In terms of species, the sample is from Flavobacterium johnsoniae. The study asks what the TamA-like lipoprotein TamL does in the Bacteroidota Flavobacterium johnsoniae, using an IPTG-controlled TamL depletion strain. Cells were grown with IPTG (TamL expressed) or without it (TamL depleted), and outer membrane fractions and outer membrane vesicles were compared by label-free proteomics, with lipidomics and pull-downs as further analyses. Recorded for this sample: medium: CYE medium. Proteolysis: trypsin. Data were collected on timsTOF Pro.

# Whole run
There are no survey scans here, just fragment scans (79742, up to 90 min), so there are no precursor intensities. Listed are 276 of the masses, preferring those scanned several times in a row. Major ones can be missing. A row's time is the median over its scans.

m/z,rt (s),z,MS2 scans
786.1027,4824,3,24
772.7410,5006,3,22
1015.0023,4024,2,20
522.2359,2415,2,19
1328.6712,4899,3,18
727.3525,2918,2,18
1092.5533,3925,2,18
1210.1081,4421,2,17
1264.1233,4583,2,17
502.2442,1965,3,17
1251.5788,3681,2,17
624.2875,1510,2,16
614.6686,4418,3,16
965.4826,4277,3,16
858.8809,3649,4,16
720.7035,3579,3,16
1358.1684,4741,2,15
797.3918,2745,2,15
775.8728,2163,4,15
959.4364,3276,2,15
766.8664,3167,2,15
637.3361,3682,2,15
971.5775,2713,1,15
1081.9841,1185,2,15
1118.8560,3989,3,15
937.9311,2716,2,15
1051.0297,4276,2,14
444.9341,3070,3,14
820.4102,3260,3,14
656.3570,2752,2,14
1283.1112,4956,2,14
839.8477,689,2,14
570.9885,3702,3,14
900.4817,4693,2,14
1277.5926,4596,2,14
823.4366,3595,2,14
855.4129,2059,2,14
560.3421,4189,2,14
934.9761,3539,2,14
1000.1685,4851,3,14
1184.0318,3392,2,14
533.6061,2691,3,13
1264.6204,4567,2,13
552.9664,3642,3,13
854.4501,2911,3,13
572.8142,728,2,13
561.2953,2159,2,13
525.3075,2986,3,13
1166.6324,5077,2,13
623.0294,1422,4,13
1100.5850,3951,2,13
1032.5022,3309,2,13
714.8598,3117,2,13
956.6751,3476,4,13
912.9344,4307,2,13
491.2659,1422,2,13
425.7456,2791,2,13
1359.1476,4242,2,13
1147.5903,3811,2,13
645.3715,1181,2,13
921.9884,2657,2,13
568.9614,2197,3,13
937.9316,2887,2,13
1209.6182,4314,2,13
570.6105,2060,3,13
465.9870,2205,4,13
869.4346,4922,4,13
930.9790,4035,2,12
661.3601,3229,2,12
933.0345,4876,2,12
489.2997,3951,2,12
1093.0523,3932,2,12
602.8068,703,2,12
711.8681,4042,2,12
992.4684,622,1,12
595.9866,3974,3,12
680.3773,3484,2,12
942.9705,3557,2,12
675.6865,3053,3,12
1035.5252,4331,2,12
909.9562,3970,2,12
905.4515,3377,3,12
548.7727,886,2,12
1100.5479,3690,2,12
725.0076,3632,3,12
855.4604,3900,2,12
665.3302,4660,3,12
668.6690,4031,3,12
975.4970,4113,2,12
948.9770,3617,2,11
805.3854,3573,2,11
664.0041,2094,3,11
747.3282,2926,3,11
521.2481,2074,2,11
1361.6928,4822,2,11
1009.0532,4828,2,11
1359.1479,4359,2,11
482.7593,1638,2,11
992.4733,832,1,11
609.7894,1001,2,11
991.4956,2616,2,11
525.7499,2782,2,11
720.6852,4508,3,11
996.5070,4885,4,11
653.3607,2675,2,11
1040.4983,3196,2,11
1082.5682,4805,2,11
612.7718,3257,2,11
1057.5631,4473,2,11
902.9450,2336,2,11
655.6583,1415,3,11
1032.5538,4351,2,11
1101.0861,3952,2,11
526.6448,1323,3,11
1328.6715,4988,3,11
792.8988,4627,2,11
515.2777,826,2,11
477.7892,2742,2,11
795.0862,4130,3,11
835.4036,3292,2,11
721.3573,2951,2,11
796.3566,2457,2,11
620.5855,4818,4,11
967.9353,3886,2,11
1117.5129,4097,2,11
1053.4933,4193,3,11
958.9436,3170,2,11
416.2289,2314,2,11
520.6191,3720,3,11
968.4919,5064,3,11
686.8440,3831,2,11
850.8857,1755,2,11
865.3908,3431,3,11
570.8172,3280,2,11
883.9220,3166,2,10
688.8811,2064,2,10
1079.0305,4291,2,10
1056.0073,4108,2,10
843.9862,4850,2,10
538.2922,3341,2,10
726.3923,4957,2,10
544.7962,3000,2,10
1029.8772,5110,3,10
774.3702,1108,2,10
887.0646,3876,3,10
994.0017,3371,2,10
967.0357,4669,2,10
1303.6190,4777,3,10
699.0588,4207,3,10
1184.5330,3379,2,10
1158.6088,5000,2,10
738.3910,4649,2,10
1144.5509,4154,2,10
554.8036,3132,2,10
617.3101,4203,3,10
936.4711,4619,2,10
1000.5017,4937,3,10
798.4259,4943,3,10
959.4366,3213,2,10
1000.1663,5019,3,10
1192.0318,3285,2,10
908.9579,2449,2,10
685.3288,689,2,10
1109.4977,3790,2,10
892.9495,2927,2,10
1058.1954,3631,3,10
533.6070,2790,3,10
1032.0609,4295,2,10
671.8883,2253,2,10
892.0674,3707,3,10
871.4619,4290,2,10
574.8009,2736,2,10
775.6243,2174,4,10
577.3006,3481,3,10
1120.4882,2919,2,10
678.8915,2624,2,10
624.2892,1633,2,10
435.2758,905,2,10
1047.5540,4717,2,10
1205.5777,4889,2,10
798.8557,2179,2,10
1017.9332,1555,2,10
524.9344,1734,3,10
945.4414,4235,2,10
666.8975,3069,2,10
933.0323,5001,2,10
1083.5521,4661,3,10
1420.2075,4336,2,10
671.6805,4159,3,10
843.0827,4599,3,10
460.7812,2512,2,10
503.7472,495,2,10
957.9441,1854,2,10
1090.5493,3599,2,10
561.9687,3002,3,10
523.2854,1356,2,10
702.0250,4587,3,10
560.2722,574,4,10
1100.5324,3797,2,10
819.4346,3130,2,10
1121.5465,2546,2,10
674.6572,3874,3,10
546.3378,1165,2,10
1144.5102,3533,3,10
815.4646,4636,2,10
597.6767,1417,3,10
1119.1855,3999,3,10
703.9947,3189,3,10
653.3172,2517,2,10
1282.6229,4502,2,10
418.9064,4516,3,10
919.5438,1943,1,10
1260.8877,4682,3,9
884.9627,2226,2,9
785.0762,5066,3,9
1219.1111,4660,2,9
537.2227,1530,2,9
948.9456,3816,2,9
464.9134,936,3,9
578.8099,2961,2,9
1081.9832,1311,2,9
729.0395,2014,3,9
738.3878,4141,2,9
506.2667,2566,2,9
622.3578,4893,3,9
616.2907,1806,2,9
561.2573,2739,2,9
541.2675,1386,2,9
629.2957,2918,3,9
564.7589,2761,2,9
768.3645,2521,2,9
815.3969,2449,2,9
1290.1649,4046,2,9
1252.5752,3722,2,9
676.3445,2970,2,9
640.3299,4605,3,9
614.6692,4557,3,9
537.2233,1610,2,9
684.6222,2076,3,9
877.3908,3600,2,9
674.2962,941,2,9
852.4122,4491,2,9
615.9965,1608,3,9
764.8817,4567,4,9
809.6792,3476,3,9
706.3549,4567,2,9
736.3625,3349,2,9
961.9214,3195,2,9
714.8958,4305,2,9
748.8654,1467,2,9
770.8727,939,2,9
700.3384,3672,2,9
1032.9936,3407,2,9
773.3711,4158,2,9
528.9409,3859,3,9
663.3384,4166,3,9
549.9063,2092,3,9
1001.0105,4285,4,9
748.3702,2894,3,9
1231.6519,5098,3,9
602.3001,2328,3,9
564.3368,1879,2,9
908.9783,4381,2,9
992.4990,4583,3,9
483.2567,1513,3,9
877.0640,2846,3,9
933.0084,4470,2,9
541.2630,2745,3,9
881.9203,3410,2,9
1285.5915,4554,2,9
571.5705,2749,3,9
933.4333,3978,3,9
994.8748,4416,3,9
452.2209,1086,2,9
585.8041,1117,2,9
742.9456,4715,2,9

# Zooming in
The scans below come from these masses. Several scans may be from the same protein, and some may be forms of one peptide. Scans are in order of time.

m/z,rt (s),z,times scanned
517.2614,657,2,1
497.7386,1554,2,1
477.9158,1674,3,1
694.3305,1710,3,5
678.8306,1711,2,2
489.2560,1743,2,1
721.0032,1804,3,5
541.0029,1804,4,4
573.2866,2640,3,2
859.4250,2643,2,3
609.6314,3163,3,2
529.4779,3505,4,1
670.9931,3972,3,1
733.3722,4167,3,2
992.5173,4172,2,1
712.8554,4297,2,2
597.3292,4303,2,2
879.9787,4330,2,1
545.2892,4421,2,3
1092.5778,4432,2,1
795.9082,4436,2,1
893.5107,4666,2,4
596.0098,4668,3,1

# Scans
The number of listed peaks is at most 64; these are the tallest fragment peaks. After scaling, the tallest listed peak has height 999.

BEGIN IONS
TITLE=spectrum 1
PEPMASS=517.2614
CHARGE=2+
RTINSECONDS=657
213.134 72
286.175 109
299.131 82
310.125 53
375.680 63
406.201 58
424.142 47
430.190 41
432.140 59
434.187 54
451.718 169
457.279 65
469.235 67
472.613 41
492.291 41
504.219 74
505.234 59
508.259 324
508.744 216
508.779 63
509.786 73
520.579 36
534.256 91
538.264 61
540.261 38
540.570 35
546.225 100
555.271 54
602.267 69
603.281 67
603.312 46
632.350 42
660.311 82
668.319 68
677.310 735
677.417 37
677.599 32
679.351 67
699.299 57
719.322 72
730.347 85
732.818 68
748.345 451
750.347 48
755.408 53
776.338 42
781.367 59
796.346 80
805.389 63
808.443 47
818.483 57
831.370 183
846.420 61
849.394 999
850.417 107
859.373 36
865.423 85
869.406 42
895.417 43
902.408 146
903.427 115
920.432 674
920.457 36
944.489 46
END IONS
Leading candidate: IATAGSVDDGK [0.99]
From: sulfate adenylyltransferase (BKM63_08505, A0A1J7BW58)
Matched peaks:
- 286.175: b3
- 434.187: y4
- 451.718: y10-H2O 2+
- 508.259: parent-H2O 2+
- 508.744: parent-NH3 2+
- 677.310: y7
- 748.345: y8
- 849.394: y9
- 869.406: b10-H2O
- 920.432: y10

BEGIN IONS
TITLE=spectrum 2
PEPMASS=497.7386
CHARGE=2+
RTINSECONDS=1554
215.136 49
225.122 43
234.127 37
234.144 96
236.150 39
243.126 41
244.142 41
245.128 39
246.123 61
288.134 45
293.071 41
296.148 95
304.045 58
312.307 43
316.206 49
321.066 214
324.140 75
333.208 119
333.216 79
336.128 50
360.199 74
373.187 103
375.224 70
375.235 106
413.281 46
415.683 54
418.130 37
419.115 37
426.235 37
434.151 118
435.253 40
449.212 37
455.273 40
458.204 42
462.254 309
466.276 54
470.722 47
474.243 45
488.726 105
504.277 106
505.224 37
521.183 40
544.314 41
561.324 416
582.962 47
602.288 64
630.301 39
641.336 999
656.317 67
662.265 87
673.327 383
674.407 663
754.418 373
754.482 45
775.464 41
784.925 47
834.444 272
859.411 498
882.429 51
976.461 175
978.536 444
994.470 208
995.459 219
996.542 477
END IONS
Leading candidate: C[Carbamidomethyl]C[Carbamidomethyl]LVEVSK [0.99]
From: NADH dehydrogenase subunit G (SAMN05444388_101710, A0A1M6QB21)
Matched peaks:
- 234.144: y2
- 293.071: a2
- 321.066: b2
- 333.216: y3
- 373.187: int. C[Carbamidomethyl]LV
- 434.151: b3
- 462.254: y4
- 488.726: parent-H2O 2+
- 561.324: y5
- 662.265: b5
- 674.407: y6
- 834.444: y7
- 994.470: parent

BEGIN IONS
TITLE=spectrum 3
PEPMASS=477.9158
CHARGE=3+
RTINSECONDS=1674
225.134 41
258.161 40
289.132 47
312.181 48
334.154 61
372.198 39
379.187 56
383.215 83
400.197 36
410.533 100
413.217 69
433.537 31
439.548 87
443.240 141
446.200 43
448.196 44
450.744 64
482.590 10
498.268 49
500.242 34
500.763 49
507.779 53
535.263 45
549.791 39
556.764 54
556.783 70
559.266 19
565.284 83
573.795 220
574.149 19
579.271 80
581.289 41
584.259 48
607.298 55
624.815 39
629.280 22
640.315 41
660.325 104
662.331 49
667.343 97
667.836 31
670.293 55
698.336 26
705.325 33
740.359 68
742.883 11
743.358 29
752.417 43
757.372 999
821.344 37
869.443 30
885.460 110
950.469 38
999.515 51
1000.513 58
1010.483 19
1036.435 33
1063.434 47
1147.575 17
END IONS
Leading candidate: VWFNKPYNAHR [0.99]
From: NADH dehydrogenase subunit G (SAMN05444388_101710, A0A1M6QB21)
Matched peaks:
- 258.161: a2
- 312.181: y2
- 334.154: int. WF
- 379.187: y6 2+
- 383.215: y3
- 443.240: y7 2+
- 448.196: int. WFN
- 565.284: y9-NH3 2+
- 573.795: y9 2+
- 660.325: y5
- 740.359: y6-NH3
- 757.372: y6
- 885.460: y7
- 999.515: y8
- 1000.513: y8 13C

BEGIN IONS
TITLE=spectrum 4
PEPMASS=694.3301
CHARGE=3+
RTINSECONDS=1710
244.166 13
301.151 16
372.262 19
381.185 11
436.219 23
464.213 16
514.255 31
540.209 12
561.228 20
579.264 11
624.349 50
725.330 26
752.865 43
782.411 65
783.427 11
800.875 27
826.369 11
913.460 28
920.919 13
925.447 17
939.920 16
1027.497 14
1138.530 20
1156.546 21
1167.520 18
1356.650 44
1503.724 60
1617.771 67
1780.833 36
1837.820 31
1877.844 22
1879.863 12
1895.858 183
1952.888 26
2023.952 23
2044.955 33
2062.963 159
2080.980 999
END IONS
Leading candidate: GKDYNFTVENMSAHDKPK [0.99]
From: Outermembrane protein (SAMN05444388_10461, A0A1M5M656)
Matched peaks:
- 244.166: y2
- 301.151: b3
- 372.262: y3
- 381.185: int. HDK
- 436.219: a4
- 464.213: b4
- 514.255: y9 2+
- 540.209: int. DYNF
- 561.228: b5-NH3
- 624.349: y5
- 725.330: b6
- 782.411: y7
- 800.875: y14-NH3 2+
- 826.369: b7
- 913.460: y8
- 925.447: b8
- 939.920: y16-NH3 2+
- 1027.497: y9
- 1138.530: y10-H2O
- 1156.546: y10
- 1356.650: y12
- 1503.724: y13
- 1617.771: y14
- 1780.833: y15
- 1837.820: b16
- 1877.844: y16-H2O
- 1895.858: y16
- 2023.952: y17
- 2080.980: parent

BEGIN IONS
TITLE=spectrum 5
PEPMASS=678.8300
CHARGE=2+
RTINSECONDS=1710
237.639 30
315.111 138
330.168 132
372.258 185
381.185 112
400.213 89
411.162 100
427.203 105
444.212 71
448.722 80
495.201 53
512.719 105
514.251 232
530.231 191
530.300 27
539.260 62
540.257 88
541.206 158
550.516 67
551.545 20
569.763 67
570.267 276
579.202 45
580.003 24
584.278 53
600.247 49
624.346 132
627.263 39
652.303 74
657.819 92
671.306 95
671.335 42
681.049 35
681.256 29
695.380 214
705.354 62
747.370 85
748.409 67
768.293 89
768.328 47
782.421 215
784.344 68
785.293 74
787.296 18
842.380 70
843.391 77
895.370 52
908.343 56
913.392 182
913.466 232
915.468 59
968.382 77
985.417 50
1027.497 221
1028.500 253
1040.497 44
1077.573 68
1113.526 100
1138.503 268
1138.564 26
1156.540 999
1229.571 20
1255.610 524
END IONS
Relative to scan 4, the neutral mass is about 724.32 Da lighter. The peaks in common include that scan's y3, y5, y7, y8, y9, y9 2+ and y10.
Leading candidate: TVENMSAHDKPK [0.99]
From: Outermembrane protein (SAMN05444388_10461, A0A1M5M656)
Matched peaks:
- 330.168: b3
- 372.258: y3
- 381.185: int. HDK
- 411.162: int. SAHD
- 444.212: b4
- 448.722: y8-NH3 2+
- 514.251: y9 2+
- 569.763: y10-H2O 2+
- 570.267: y10-NH3 2+
- 624.346: y5
- 695.380: y6
- 782.421: y7
- 913.466: y8
- 968.382: b9-NH3
- 985.417: b9
- 1027.497: y9
- 1028.500: y9 13C
- 1156.540: y10
- 1255.610: y11

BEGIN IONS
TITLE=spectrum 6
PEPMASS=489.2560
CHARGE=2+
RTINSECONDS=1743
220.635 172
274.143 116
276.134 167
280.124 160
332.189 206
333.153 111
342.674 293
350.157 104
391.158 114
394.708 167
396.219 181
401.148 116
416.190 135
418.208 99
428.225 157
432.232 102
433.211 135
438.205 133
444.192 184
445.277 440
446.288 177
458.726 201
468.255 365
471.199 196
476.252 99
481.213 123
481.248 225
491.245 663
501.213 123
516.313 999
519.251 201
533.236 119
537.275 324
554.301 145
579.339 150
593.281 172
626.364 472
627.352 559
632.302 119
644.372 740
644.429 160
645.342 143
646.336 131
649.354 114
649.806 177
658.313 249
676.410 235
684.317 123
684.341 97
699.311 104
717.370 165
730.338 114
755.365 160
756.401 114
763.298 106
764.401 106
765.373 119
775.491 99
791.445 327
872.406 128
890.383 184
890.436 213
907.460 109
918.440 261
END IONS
Leading candidate: ADFQALNAK [0.99]
From: sulfate adenylyltransferase (BKM63_08505, A0A1J7BW58)
Matched peaks:
- 332.189: y3
- 391.158: int. DFQ
- 396.219: y7 2+
- 444.192: b4-H2O
- 445.277: y4
- 516.313: y5
- 533.236: b5
- 627.352: y6-NH3
- 644.372: y6
- 791.445: y7

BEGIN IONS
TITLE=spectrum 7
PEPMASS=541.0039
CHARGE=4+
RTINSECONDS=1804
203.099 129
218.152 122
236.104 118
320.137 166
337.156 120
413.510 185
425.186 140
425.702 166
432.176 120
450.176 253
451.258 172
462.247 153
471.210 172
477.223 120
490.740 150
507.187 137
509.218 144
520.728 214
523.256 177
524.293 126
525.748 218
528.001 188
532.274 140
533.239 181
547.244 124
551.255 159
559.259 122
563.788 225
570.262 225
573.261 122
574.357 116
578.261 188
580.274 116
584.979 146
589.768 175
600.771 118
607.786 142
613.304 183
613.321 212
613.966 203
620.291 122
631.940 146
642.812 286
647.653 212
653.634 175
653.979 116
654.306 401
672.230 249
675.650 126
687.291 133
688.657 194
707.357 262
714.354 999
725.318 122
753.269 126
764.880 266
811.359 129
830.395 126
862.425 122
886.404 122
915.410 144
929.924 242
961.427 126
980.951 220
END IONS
Leading candidate: TTTSNEDKASQHFTYFQR [0.90]
From: Outermembrane protein (SAMN05444388_10461, A0A1M5M656)
Matched peaks:
- 203.099: b2
- 490.740: y7-H2O 2+
- 509.218: b10-H2O 2+
- 573.261: b11-H2O 2+
- 613.304: y4
- 620.291: b16 3+
- 642.812: y10 2+
- 653.634: y16 3+
- 714.354: y5
- 929.924: b16 2+

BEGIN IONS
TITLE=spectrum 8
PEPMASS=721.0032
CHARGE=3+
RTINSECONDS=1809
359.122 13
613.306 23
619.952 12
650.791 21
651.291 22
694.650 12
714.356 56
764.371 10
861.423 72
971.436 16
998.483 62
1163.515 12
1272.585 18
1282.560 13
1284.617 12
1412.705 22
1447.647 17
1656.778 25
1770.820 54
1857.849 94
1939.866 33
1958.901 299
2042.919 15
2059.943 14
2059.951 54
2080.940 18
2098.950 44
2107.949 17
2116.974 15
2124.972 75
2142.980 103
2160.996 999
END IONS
Leading candidate: TTTSNEDKASQHFTYFQR [0.99]
From: Outermembrane protein (SAMN05444388_10461, A0A1M5M656)
Matched peaks:
- 359.122: int. NED
- 613.306: y4
- 619.952: y15 3+
- 650.791: b12 2+
- 651.291: b12 2+ 13C
- 714.356: y5
- 764.371: y12 2+
- 861.423: y6
- 971.436: y16-NH3 2+
- 998.483: y7
- 1163.515: b11
- 1282.560: b12-H2O
- 1284.617: y10
- 1412.705: y11
- 1447.647: b13
- 1656.778: y13
- 1770.820: y14
- 1857.849: y15
- 1958.901: y16
- 2042.919: y17-NH3
- 2059.943: y17
- 2160.996: parent

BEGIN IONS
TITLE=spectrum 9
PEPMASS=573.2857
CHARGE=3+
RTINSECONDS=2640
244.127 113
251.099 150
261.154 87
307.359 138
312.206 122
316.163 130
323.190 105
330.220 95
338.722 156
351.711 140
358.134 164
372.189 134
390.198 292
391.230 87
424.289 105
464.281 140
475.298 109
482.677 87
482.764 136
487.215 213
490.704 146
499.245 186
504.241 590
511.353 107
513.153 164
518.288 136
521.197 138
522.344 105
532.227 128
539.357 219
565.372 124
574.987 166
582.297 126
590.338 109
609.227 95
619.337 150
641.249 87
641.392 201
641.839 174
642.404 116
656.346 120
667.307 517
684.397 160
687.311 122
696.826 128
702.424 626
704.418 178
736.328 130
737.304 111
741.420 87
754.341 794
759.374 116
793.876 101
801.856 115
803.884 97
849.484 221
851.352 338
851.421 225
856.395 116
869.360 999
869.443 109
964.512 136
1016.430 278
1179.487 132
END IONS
Leading candidate: LSKPLYFDSYNENK [0.99]
From: sulfate adenylyltransferase (BKM63_08505, A0A1J7BW58)
Matched peaks:
- 244.127: y2-NH3
- 261.154: y2
- 351.711: b6 2+
- 358.134: int. NEN
- 372.189: y3-H2O
- 390.198: y3
- 482.764: b8 2+
- 487.215: y4-NH3
- 504.241: y4
- 521.197: int. YNEN
- 539.357: b5
- 667.307: y5
- 684.397: b6-H2O
- 702.424: b6
- 736.328: y6-H2O
- 737.304: y6-NH3
- 754.341: y6
- 759.374: y12 2+
- 793.876: y13-H2O 2+
- 849.484: b7
- 851.352: y7-H2O
- 869.360: y7
- 964.512: b8
- 1016.430: y8
- 1179.487: y9

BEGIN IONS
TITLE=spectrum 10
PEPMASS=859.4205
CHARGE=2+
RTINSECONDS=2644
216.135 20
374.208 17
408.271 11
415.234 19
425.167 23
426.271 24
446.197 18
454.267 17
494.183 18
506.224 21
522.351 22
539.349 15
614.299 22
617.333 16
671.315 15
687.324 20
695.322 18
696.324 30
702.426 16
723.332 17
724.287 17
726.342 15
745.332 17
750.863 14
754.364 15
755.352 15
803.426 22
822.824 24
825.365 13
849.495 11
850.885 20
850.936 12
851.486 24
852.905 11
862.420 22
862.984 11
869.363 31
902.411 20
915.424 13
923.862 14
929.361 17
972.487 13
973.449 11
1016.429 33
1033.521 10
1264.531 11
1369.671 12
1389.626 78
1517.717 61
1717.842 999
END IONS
The same neutral mass as scan 9, at another charge and at about the same time. Shared peaks include that scan's b5, b6, b7, y7 and y8.
Leading candidate: LSKPLYFDSYNENK [0.90]
From: sulfate adenylyltransferase (BKM63_08505, A0A1J7BW58)
Matched peaks:
- 426.271: b4
- 539.349: b5
- 695.322: y11 2+
- 702.426: b6
- 750.863: y12-NH3 2+
- 849.495: b7
- 869.363: y7
- 1016.429: y8
- 1033.521: b9-H2O
- 1389.626: y11
- 1517.717: y12
- 1717.842: parent

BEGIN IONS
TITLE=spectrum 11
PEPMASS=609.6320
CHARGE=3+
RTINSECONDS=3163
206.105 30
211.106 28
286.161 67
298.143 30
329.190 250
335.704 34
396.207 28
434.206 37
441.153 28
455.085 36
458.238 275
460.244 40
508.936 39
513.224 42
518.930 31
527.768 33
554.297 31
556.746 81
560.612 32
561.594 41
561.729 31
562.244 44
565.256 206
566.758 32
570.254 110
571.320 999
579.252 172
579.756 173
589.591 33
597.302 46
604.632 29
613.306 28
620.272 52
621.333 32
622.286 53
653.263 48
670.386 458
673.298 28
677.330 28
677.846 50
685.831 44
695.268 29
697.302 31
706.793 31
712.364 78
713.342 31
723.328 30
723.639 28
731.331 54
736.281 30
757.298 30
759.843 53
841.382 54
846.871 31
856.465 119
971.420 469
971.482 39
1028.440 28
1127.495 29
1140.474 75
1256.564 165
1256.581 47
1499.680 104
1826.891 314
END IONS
Leading candidate: FDHKDVNDWVIEGPR [0.90]
From: NADH dehydrogenase subunit G (SAMN05444388_101710, A0A1M6QB21)
Matched peaks:
- 286.161: y5 2+
- 329.190: y3
- 458.238: y4
- 554.297: y5-NH3
- 560.612: y14 3+
- 570.254: b9-H2O 2+
- 571.320: y5
- 579.252: b9 2+
- 579.756: b9 2+ 13C
- 620.272: b10-NH3 2+
- 670.386: y6
- 856.465: y7
- 971.420: b8
- 971.482: y8
- 1140.474: b9-NH3
- 1256.564: b10

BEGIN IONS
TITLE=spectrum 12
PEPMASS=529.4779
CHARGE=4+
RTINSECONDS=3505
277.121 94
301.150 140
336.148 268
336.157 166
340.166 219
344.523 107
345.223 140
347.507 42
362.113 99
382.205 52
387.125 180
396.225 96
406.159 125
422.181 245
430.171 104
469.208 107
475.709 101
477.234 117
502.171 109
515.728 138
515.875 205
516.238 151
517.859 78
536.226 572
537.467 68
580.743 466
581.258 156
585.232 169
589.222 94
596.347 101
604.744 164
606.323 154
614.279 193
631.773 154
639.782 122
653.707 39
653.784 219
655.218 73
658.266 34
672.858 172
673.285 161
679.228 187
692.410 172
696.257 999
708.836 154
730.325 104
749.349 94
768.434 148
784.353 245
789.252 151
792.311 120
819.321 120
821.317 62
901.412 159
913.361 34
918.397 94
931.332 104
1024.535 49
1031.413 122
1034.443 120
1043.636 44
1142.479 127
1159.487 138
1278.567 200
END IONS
Leading candidate: KDEYHEVEEFIC[Carbamidomethyl]NSC[Carbamidomethyl]R [0.99]
From: NADH dehydrogenase subunit G (SAMN05444388_101710, A0A1M6QB21)
Matched peaks:
- 362.113: int. C[Carbamidomethyl]NS
- 406.159: int. EEF
- 422.181: y3
- 430.171: int. EYH
- 515.728: b8 2+
- 536.226: b4
- 653.784: b10 2+
- 673.285: b5
- 679.228: y5-NH3
- 696.257: y5
- 792.311: y6-NH3
- 901.412: b7
- 1142.479: b9-NH3
- 1159.487: b9

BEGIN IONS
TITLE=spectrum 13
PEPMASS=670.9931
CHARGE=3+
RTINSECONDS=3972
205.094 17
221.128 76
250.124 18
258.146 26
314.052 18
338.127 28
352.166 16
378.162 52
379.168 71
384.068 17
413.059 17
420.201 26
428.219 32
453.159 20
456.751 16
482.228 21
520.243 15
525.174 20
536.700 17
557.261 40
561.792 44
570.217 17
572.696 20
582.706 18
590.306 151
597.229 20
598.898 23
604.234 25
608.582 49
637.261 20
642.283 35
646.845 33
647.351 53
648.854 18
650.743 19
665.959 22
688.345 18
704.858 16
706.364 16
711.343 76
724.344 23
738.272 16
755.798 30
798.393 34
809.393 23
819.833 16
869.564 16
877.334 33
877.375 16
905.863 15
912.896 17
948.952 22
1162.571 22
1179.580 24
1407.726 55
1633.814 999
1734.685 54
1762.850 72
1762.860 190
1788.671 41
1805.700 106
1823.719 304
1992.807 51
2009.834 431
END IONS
Leading candidate: TFEPEDIGPNIQLHMNR [0.99]
From: NADH dehydrogenase subunit G (SAMN05444388_101710, A0A1M6QB21)
Matched peaks:
- 221.128: a2
- 378.162: b3
- 420.201: y3
- 557.261: y4
- 561.792: y9 2+
- 590.306: y10 2+
- 646.845: y11 2+
- 798.393: y6
- 1162.571: y10-NH3
- 1407.726: y12
- 1633.814: y14
- 1762.850: y15

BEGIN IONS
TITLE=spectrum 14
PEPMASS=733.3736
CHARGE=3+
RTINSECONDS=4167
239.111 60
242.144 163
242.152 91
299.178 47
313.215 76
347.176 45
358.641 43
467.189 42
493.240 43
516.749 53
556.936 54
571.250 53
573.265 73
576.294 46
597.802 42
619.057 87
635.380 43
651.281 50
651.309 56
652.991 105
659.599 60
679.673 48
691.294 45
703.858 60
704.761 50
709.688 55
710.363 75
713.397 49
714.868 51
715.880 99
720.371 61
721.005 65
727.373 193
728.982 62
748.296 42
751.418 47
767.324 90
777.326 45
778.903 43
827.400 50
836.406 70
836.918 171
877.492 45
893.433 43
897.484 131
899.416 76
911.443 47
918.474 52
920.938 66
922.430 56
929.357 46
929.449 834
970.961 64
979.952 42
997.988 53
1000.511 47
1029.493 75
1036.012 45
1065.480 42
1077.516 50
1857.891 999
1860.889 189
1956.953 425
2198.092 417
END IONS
Leading candidate: AGLVGEDGATHHGVFDIAYLR [0.90]
From: 1-deoxy-D-xylulose-5-phosphate synthase (dxs, A0A1M5GGZ7)
Matched peaks:
- 242.152: b3
- 573.265: b12 2+
- 635.380: y5
- 651.309: b14 2+
- 652.991: y18 3+
- 709.688: y20 3+
- 714.868: y12 2+
- 727.373: parent-H2O 3+
- 778.903: y14 2+
- 827.400: y15-H2O 2+
- 836.406: y15 2+
- 897.484: y7
- 920.938: y17-NH3 2+
- 929.449: y17 2+
- 1857.891: y17
- 1956.953: y18
- 2198.092: parent

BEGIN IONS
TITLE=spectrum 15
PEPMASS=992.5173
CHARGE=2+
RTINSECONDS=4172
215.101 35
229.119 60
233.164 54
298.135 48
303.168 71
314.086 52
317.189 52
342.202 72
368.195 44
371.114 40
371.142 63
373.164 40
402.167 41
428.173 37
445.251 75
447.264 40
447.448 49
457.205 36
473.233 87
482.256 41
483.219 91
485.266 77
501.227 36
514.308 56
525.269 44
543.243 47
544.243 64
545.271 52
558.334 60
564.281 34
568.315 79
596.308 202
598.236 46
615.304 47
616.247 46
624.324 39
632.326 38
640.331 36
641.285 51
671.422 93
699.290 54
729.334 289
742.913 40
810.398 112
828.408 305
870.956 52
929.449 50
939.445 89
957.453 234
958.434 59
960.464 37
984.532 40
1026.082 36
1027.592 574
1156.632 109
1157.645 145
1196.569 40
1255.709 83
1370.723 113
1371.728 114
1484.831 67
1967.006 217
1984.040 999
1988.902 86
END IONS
Leading candidate: IDGQSIDVEPGTTILQAAR [0.99]
From: NADH dehydrogenase subunit G (SAMN05444388_101710, A0A1M6QB21)
Matched peaks:
- 215.101: int. DV
- 229.119: b2
- 317.189: y3
- 445.251: y4
- 473.233: a5
- 483.219: b5-H2O
- 501.227: b5
- 514.308: y10 2+
- 558.334: y5
- 596.308: b6-H2O
- 671.422: y6
- 729.334: b7
- 810.398: b8-H2O
- 828.408: b8
- 939.445: b9-H2O
- 957.453: b9
- 1027.592: y10
- 1156.632: y11
- 1157.645: y11 13C
- 1255.709: y12
- 1370.723: y13
- 1371.728: y13 13C
- 1984.040: parent

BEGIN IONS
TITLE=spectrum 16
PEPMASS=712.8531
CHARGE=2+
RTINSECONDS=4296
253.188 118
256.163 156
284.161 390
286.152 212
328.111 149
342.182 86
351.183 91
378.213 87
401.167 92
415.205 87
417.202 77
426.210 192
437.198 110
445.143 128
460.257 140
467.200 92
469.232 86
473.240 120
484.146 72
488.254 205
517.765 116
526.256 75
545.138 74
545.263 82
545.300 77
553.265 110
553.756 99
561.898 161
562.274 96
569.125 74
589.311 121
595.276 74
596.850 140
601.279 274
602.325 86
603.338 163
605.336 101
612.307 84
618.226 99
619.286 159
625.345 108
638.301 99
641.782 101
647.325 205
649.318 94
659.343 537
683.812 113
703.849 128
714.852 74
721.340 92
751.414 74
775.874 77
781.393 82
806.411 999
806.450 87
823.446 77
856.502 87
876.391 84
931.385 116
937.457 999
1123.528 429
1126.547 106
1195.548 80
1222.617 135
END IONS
Leading candidate: TTVWMFGGEIQR [0.99]
From: NADH dehydrogenase subunit G (SAMN05444388_101710, A0A1M6QB21)
Matched peaks:
- 284.161: b3-H2O
- 286.152: y2-NH3
- 460.257: a4
- 469.232: y8 2+
- 488.254: b4
- 545.300: y4
- 553.265: y9-H2O 2+
- 553.756: y9-NH3 2+
- 562.274: y9 2+
- 601.279: b5-H2O
- 602.325: y5
- 619.286: b5
- 659.343: y6
- 703.849: parent-H2O 2+
- 806.411: y7
- 937.457: y8
- 1123.528: y9
- 1222.617: y10

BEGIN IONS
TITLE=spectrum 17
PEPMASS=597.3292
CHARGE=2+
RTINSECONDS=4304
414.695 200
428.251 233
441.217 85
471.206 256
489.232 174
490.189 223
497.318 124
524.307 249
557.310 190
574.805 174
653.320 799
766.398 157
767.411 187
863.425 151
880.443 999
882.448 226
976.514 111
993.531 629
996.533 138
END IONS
Leading candidate: SLINLFSNGTK [0.90]
From: 1-deoxy-D-xylulose-5-phosphate synthase (dxs, A0A1M5GGZ7)
Matched peaks:
- 428.251: b4
- 489.232: y5-NH3
- 524.307: b5-NH3
- 653.320: y6
- 766.398: y7
- 863.425: y8-NH3
- 880.443: y8
- 976.514: y9-NH3
- 993.531: y9

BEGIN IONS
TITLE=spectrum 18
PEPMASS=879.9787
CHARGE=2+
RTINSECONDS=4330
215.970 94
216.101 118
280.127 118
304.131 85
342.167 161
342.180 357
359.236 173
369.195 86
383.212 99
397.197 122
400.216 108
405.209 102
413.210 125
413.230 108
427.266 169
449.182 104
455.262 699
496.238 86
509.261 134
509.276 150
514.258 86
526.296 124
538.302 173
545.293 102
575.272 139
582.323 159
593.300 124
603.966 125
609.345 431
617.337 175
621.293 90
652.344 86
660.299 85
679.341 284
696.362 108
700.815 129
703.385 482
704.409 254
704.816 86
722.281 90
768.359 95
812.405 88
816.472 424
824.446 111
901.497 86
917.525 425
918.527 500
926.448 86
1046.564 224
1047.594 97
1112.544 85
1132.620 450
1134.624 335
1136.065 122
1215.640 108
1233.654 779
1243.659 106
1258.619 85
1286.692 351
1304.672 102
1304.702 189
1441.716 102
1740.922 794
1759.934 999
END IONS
Leading candidate: INNLATSQTLAMAALAR [0.99]
From: Aminotransferase (Fjoh_1747, A5FJ40)
Matched peaks:
- 342.180: b3
- 359.236: y3
- 400.216: int. NLAT
- 427.266: a4
- 455.262: b4
- 509.276: b5-NH3
- 526.296: b5
- 609.345: b6-H2O
- 617.337: y12 2+
- 696.362: b7-H2O
- 703.385: y7
- 816.472: y8
- 917.525: y9
- 926.448: b9-NH3
- 1132.620: y11
- 1215.640: y12-H2O
- 1233.654: y12
- 1286.692: y13-H2O
- 1304.702: y13

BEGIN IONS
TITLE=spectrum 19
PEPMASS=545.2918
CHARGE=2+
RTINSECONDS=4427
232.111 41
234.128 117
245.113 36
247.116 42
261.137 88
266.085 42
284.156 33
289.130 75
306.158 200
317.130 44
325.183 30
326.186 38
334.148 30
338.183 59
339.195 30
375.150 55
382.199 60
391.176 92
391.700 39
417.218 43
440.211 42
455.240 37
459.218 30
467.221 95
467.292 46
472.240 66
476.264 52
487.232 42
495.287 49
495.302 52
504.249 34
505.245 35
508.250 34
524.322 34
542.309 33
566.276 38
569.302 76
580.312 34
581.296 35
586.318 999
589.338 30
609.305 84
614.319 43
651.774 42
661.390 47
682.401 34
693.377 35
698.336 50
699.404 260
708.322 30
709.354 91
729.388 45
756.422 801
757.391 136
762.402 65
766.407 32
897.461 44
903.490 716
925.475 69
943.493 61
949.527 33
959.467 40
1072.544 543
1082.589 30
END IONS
Leading candidate: WFGLPNIDK [0.99]
From: Outermembrane protein (SAMN05444388_10461, A0A1M5M656)
Matched peaks:
- 245.113: y2-NH3
- 306.158: a2
- 391.176: b3
- 440.211: int. PNID
- 472.240: y4-NH3
- 586.318: y5
- 698.336: b6-NH3
- 699.404: y6
- 756.422: y7
- 903.490: y8

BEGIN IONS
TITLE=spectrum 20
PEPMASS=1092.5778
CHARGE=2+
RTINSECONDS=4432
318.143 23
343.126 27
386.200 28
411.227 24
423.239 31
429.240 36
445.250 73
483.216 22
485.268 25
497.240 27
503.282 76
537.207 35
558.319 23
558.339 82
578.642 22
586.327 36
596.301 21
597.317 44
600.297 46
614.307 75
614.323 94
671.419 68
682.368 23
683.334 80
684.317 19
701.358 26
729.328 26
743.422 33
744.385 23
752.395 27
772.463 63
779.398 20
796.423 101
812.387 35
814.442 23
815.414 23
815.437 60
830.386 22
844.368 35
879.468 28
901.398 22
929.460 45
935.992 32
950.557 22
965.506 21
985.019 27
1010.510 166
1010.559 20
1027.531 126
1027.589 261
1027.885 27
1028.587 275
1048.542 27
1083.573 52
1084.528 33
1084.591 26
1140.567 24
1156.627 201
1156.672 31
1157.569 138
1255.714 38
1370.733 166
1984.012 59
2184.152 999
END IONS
Compared with scan 15, the neutral mass is about 200.12 Da heavier. The peaks in common include that scan's y4, y5, y6, y10, y11, y12 and y13. Moved by the same mass: scan 15's b2 to 429.240 (b4 here), b5 to 701.358 (b7 here), b7 to 929.460 (b9 here), b9 to 1157.569 (b11 here).
Leading candidate: VTIDGQSIDVEPGTTILQAAR [0.99]
From: NADH dehydrogenase subunit G (SAMN05444388_101710, A0A1M6QB21)
Matched peaks:
- 411.227: b4-H2O
- 429.240: b4
- 445.250: y4
- 558.339: y5
- 596.301: b6-H2O
- 614.307: b6
- 671.419: y6
- 683.334: b7-H2O
- 684.317: b7-NH3
- 701.358: b7
- 772.463: y7
- 796.423: b8-H2O
- 814.442: b8
- 929.460: b9
- 935.992: y18 2+
- 1010.510: b10-H2O
- 1010.559: y10-NH3
- 1027.589: y10
- 1028.587: y10 13C
- 1083.573: parent-H2O 2+
- 1156.627: y11
- 1157.569: b11
- 1255.714: y12
- 1370.733: y13
- 1984.012: y19
- 2184.152: parent

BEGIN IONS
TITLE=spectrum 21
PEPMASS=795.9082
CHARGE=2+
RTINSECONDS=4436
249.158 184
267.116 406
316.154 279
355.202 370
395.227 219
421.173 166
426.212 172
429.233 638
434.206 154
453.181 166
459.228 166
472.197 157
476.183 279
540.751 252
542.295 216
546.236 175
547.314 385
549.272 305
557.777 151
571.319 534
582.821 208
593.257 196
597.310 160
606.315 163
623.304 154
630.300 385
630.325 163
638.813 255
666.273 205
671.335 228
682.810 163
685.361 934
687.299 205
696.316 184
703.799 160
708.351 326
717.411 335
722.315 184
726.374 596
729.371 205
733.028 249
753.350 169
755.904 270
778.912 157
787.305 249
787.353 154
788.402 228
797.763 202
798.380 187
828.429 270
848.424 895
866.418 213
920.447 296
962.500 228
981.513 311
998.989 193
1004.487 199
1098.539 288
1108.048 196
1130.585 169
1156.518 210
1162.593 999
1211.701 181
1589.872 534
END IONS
Leading candidate: SDLLSNIYNPADLR [0.90]
From: 1-deoxy-D-xylulose-5-phosphate synthase (dxs, A0A1M5GGZ7)
Matched peaks:
- 429.233: b4
- 571.319: y5
- 685.361: y6
- 848.424: y7
- 1162.593: y10

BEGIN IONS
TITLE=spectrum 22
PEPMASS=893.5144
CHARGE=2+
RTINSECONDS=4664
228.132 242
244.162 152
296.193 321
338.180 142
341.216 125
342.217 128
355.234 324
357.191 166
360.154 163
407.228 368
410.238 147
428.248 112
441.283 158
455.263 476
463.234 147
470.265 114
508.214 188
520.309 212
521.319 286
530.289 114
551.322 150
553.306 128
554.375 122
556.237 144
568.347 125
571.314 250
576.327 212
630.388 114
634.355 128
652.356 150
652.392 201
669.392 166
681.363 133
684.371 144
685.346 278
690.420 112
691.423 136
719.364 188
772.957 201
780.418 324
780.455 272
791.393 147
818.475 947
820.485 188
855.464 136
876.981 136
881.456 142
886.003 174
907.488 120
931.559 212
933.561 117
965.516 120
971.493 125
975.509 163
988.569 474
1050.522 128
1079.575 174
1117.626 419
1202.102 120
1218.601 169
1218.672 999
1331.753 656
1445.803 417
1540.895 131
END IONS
Leading candidate: VQINLTEGLGAGILYPK [0.99]
From: Outermembrane protein (SAMN05444388_10461, A0A1M5M656)
Matched peaks:
- 228.132: b2
- 244.162: y2
- 341.216: b3
- 355.234: int. AGIL
- 407.228: y3
- 455.263: b4
- 520.309: y4
- 551.322: b5-NH3
- 568.347: b5
- 652.356: b6-NH3
- 669.392: b6
- 690.420: y6
- 780.418: b7-H2O
- 818.475: y8
- 855.464: b8
- 931.559: y9
- 988.569: y10
- 1079.575: b11-NH3
- 1117.626: y11
- 1218.672: y12
- 1331.753: y13
- 1445.803: y14
- 1540.895: y15-H2O

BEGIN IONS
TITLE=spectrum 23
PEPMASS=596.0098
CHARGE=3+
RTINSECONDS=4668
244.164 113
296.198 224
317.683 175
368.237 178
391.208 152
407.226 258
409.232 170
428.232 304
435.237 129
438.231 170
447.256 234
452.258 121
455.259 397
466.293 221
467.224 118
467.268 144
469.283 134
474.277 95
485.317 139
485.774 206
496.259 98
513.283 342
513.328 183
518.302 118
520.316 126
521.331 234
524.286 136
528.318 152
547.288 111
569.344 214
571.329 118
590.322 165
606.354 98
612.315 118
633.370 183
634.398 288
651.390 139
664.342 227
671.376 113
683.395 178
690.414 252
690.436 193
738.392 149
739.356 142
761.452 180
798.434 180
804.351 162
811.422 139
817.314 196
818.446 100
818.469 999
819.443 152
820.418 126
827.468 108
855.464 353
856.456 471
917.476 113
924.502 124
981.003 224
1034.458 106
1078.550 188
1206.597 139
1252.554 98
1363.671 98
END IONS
The same neutral mass as scan 22, in a different charge state and at about the same time. Shared peaks include scan 22's b4, b8, y2, y3, y4, y6 and y8.
Leading candidate: VQINLTEGLGAGILYPK [0.99]
From: Outermembrane protein (SAMN05444388_10461, A0A1M5M656)
Matched peaks:
- 244.164: y2
- 407.226: y3
- 438.231: b4-NH3
- 447.256: int. GILY
- 455.259: b4
- 520.316: y4
- 590.322: parent-NH3 3+
- 651.390: b6-H2O
- 690.414: y6
- 761.452: y7
- 798.434: b7
- 818.469: y8
- 855.464: b8

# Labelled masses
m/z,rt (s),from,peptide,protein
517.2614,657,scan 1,IATAGSVDDGK,sulfate adenylyltransferase (A0A1J7BW58)
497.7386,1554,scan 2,C[Carbamidomethyl]C[Carbamidomethyl]LVEVSK,NADH dehydrogenase subunit G (A0A1M6QB21)
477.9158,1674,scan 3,VWFNKPYNAHR,NADH dehydrogenase subunit G (A0A1M6QB21)
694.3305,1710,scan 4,GKDYNFTVENMSAHDKPK,Outermembrane protein (A0A1M5M656)
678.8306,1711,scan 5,TVENMSAHDKPK,Outermembrane protein (A0A1M5M656)
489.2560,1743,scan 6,ADFQALNAK,sulfate adenylyltransferase (A0A1J7BW58)
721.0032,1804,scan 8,TTTSNEDKASQHFTYFQR,Outermembrane protein (A0A1M5M656)
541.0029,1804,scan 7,TTTSNEDKASQHFTYFQR,Outermembrane protein (A0A1M5M656)
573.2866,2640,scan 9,LSKPLYFDSYNENK,sulfate adenylyltransferase (A0A1J7BW58)
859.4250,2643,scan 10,LSKPLYFDSYNENK,sulfate adenylyltransferase (A0A1J7BW58)
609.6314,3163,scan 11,FDHKDVNDWVIEGPR,NADH dehydrogenase subunit G (A0A1M6QB21)
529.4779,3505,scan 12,KDEYHEVEEFIC[Carbamidomethyl]NSC[Carbamidomethyl]R,NADH dehydrogenase subunit G (A0A1M6QB21)
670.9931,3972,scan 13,TFEPEDIGPNIQLHMNR,NADH dehydrogenase subunit G (A0A1M6QB21)
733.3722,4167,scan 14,AGLVGEDGATHHGVFDIAYLR,dxs
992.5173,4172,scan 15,IDGQSIDVEPGTTILQAAR,NADH dehydrogenase subunit G (A0A1M6QB21)
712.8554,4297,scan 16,TTVWMFGGEIQR,NADH dehydrogenase subunit G (A0A1M6QB21)
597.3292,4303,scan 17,SLINLFSNGTK,dxs
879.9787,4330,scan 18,INNLATSQTLAMAALAR,Aminotransferase (A5FJ40)
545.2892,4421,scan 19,WFGLPNIDK,Outermembrane protein (A0A1M5M656)
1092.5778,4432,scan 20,VTIDGQSIDVEPGTTILQAAR,NADH dehydrogenase subunit G (A0A1M6QB21)
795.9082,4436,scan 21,SDLLSNIYNPADLR,dxs
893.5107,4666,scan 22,VQINLTEGLGAGILYPK,Outermembrane protein (A0A1M5M656)
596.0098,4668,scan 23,VQINLTEGLGAGILYPK,Outermembrane protein (A0A1M5M656)

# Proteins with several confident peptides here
- Scans 1, 6, 9 and 10: 3 peptides of sulfate adenylyltransferase (BKM63_08505, A0A1J7BW58). These scans cover residues 6-16, 159-167 and 379-392 of its 414 residues.
- Scans 2, 3, 11, 12, 13, 15, 16 and 20: 8 peptides of NADH dehydrogenase subunit G (SAMN05444388_101710, A0A1M6QB21). These scans cover residues 3-23, 49-56, 140-156, 223-233, 244-255 and 260-290 of its 342 residues.
- Scans 4, 5, 7, 8, 19, 22 and 23: 5 peptides of Outermembrane protein (SAMN05444388_10461, A0A1M5M656). These scans cover residues 56-73, 196-221 and 274-291 of its 301 residues.
- Scans 14, 17 and 21: 3 peptides of 1-deoxy-D-xylulose-5-phosphate synthase (dxs, A0A1M5GGZ7). These scans cover residues 3-16, 387-407 and 585-595 of its 595 residues.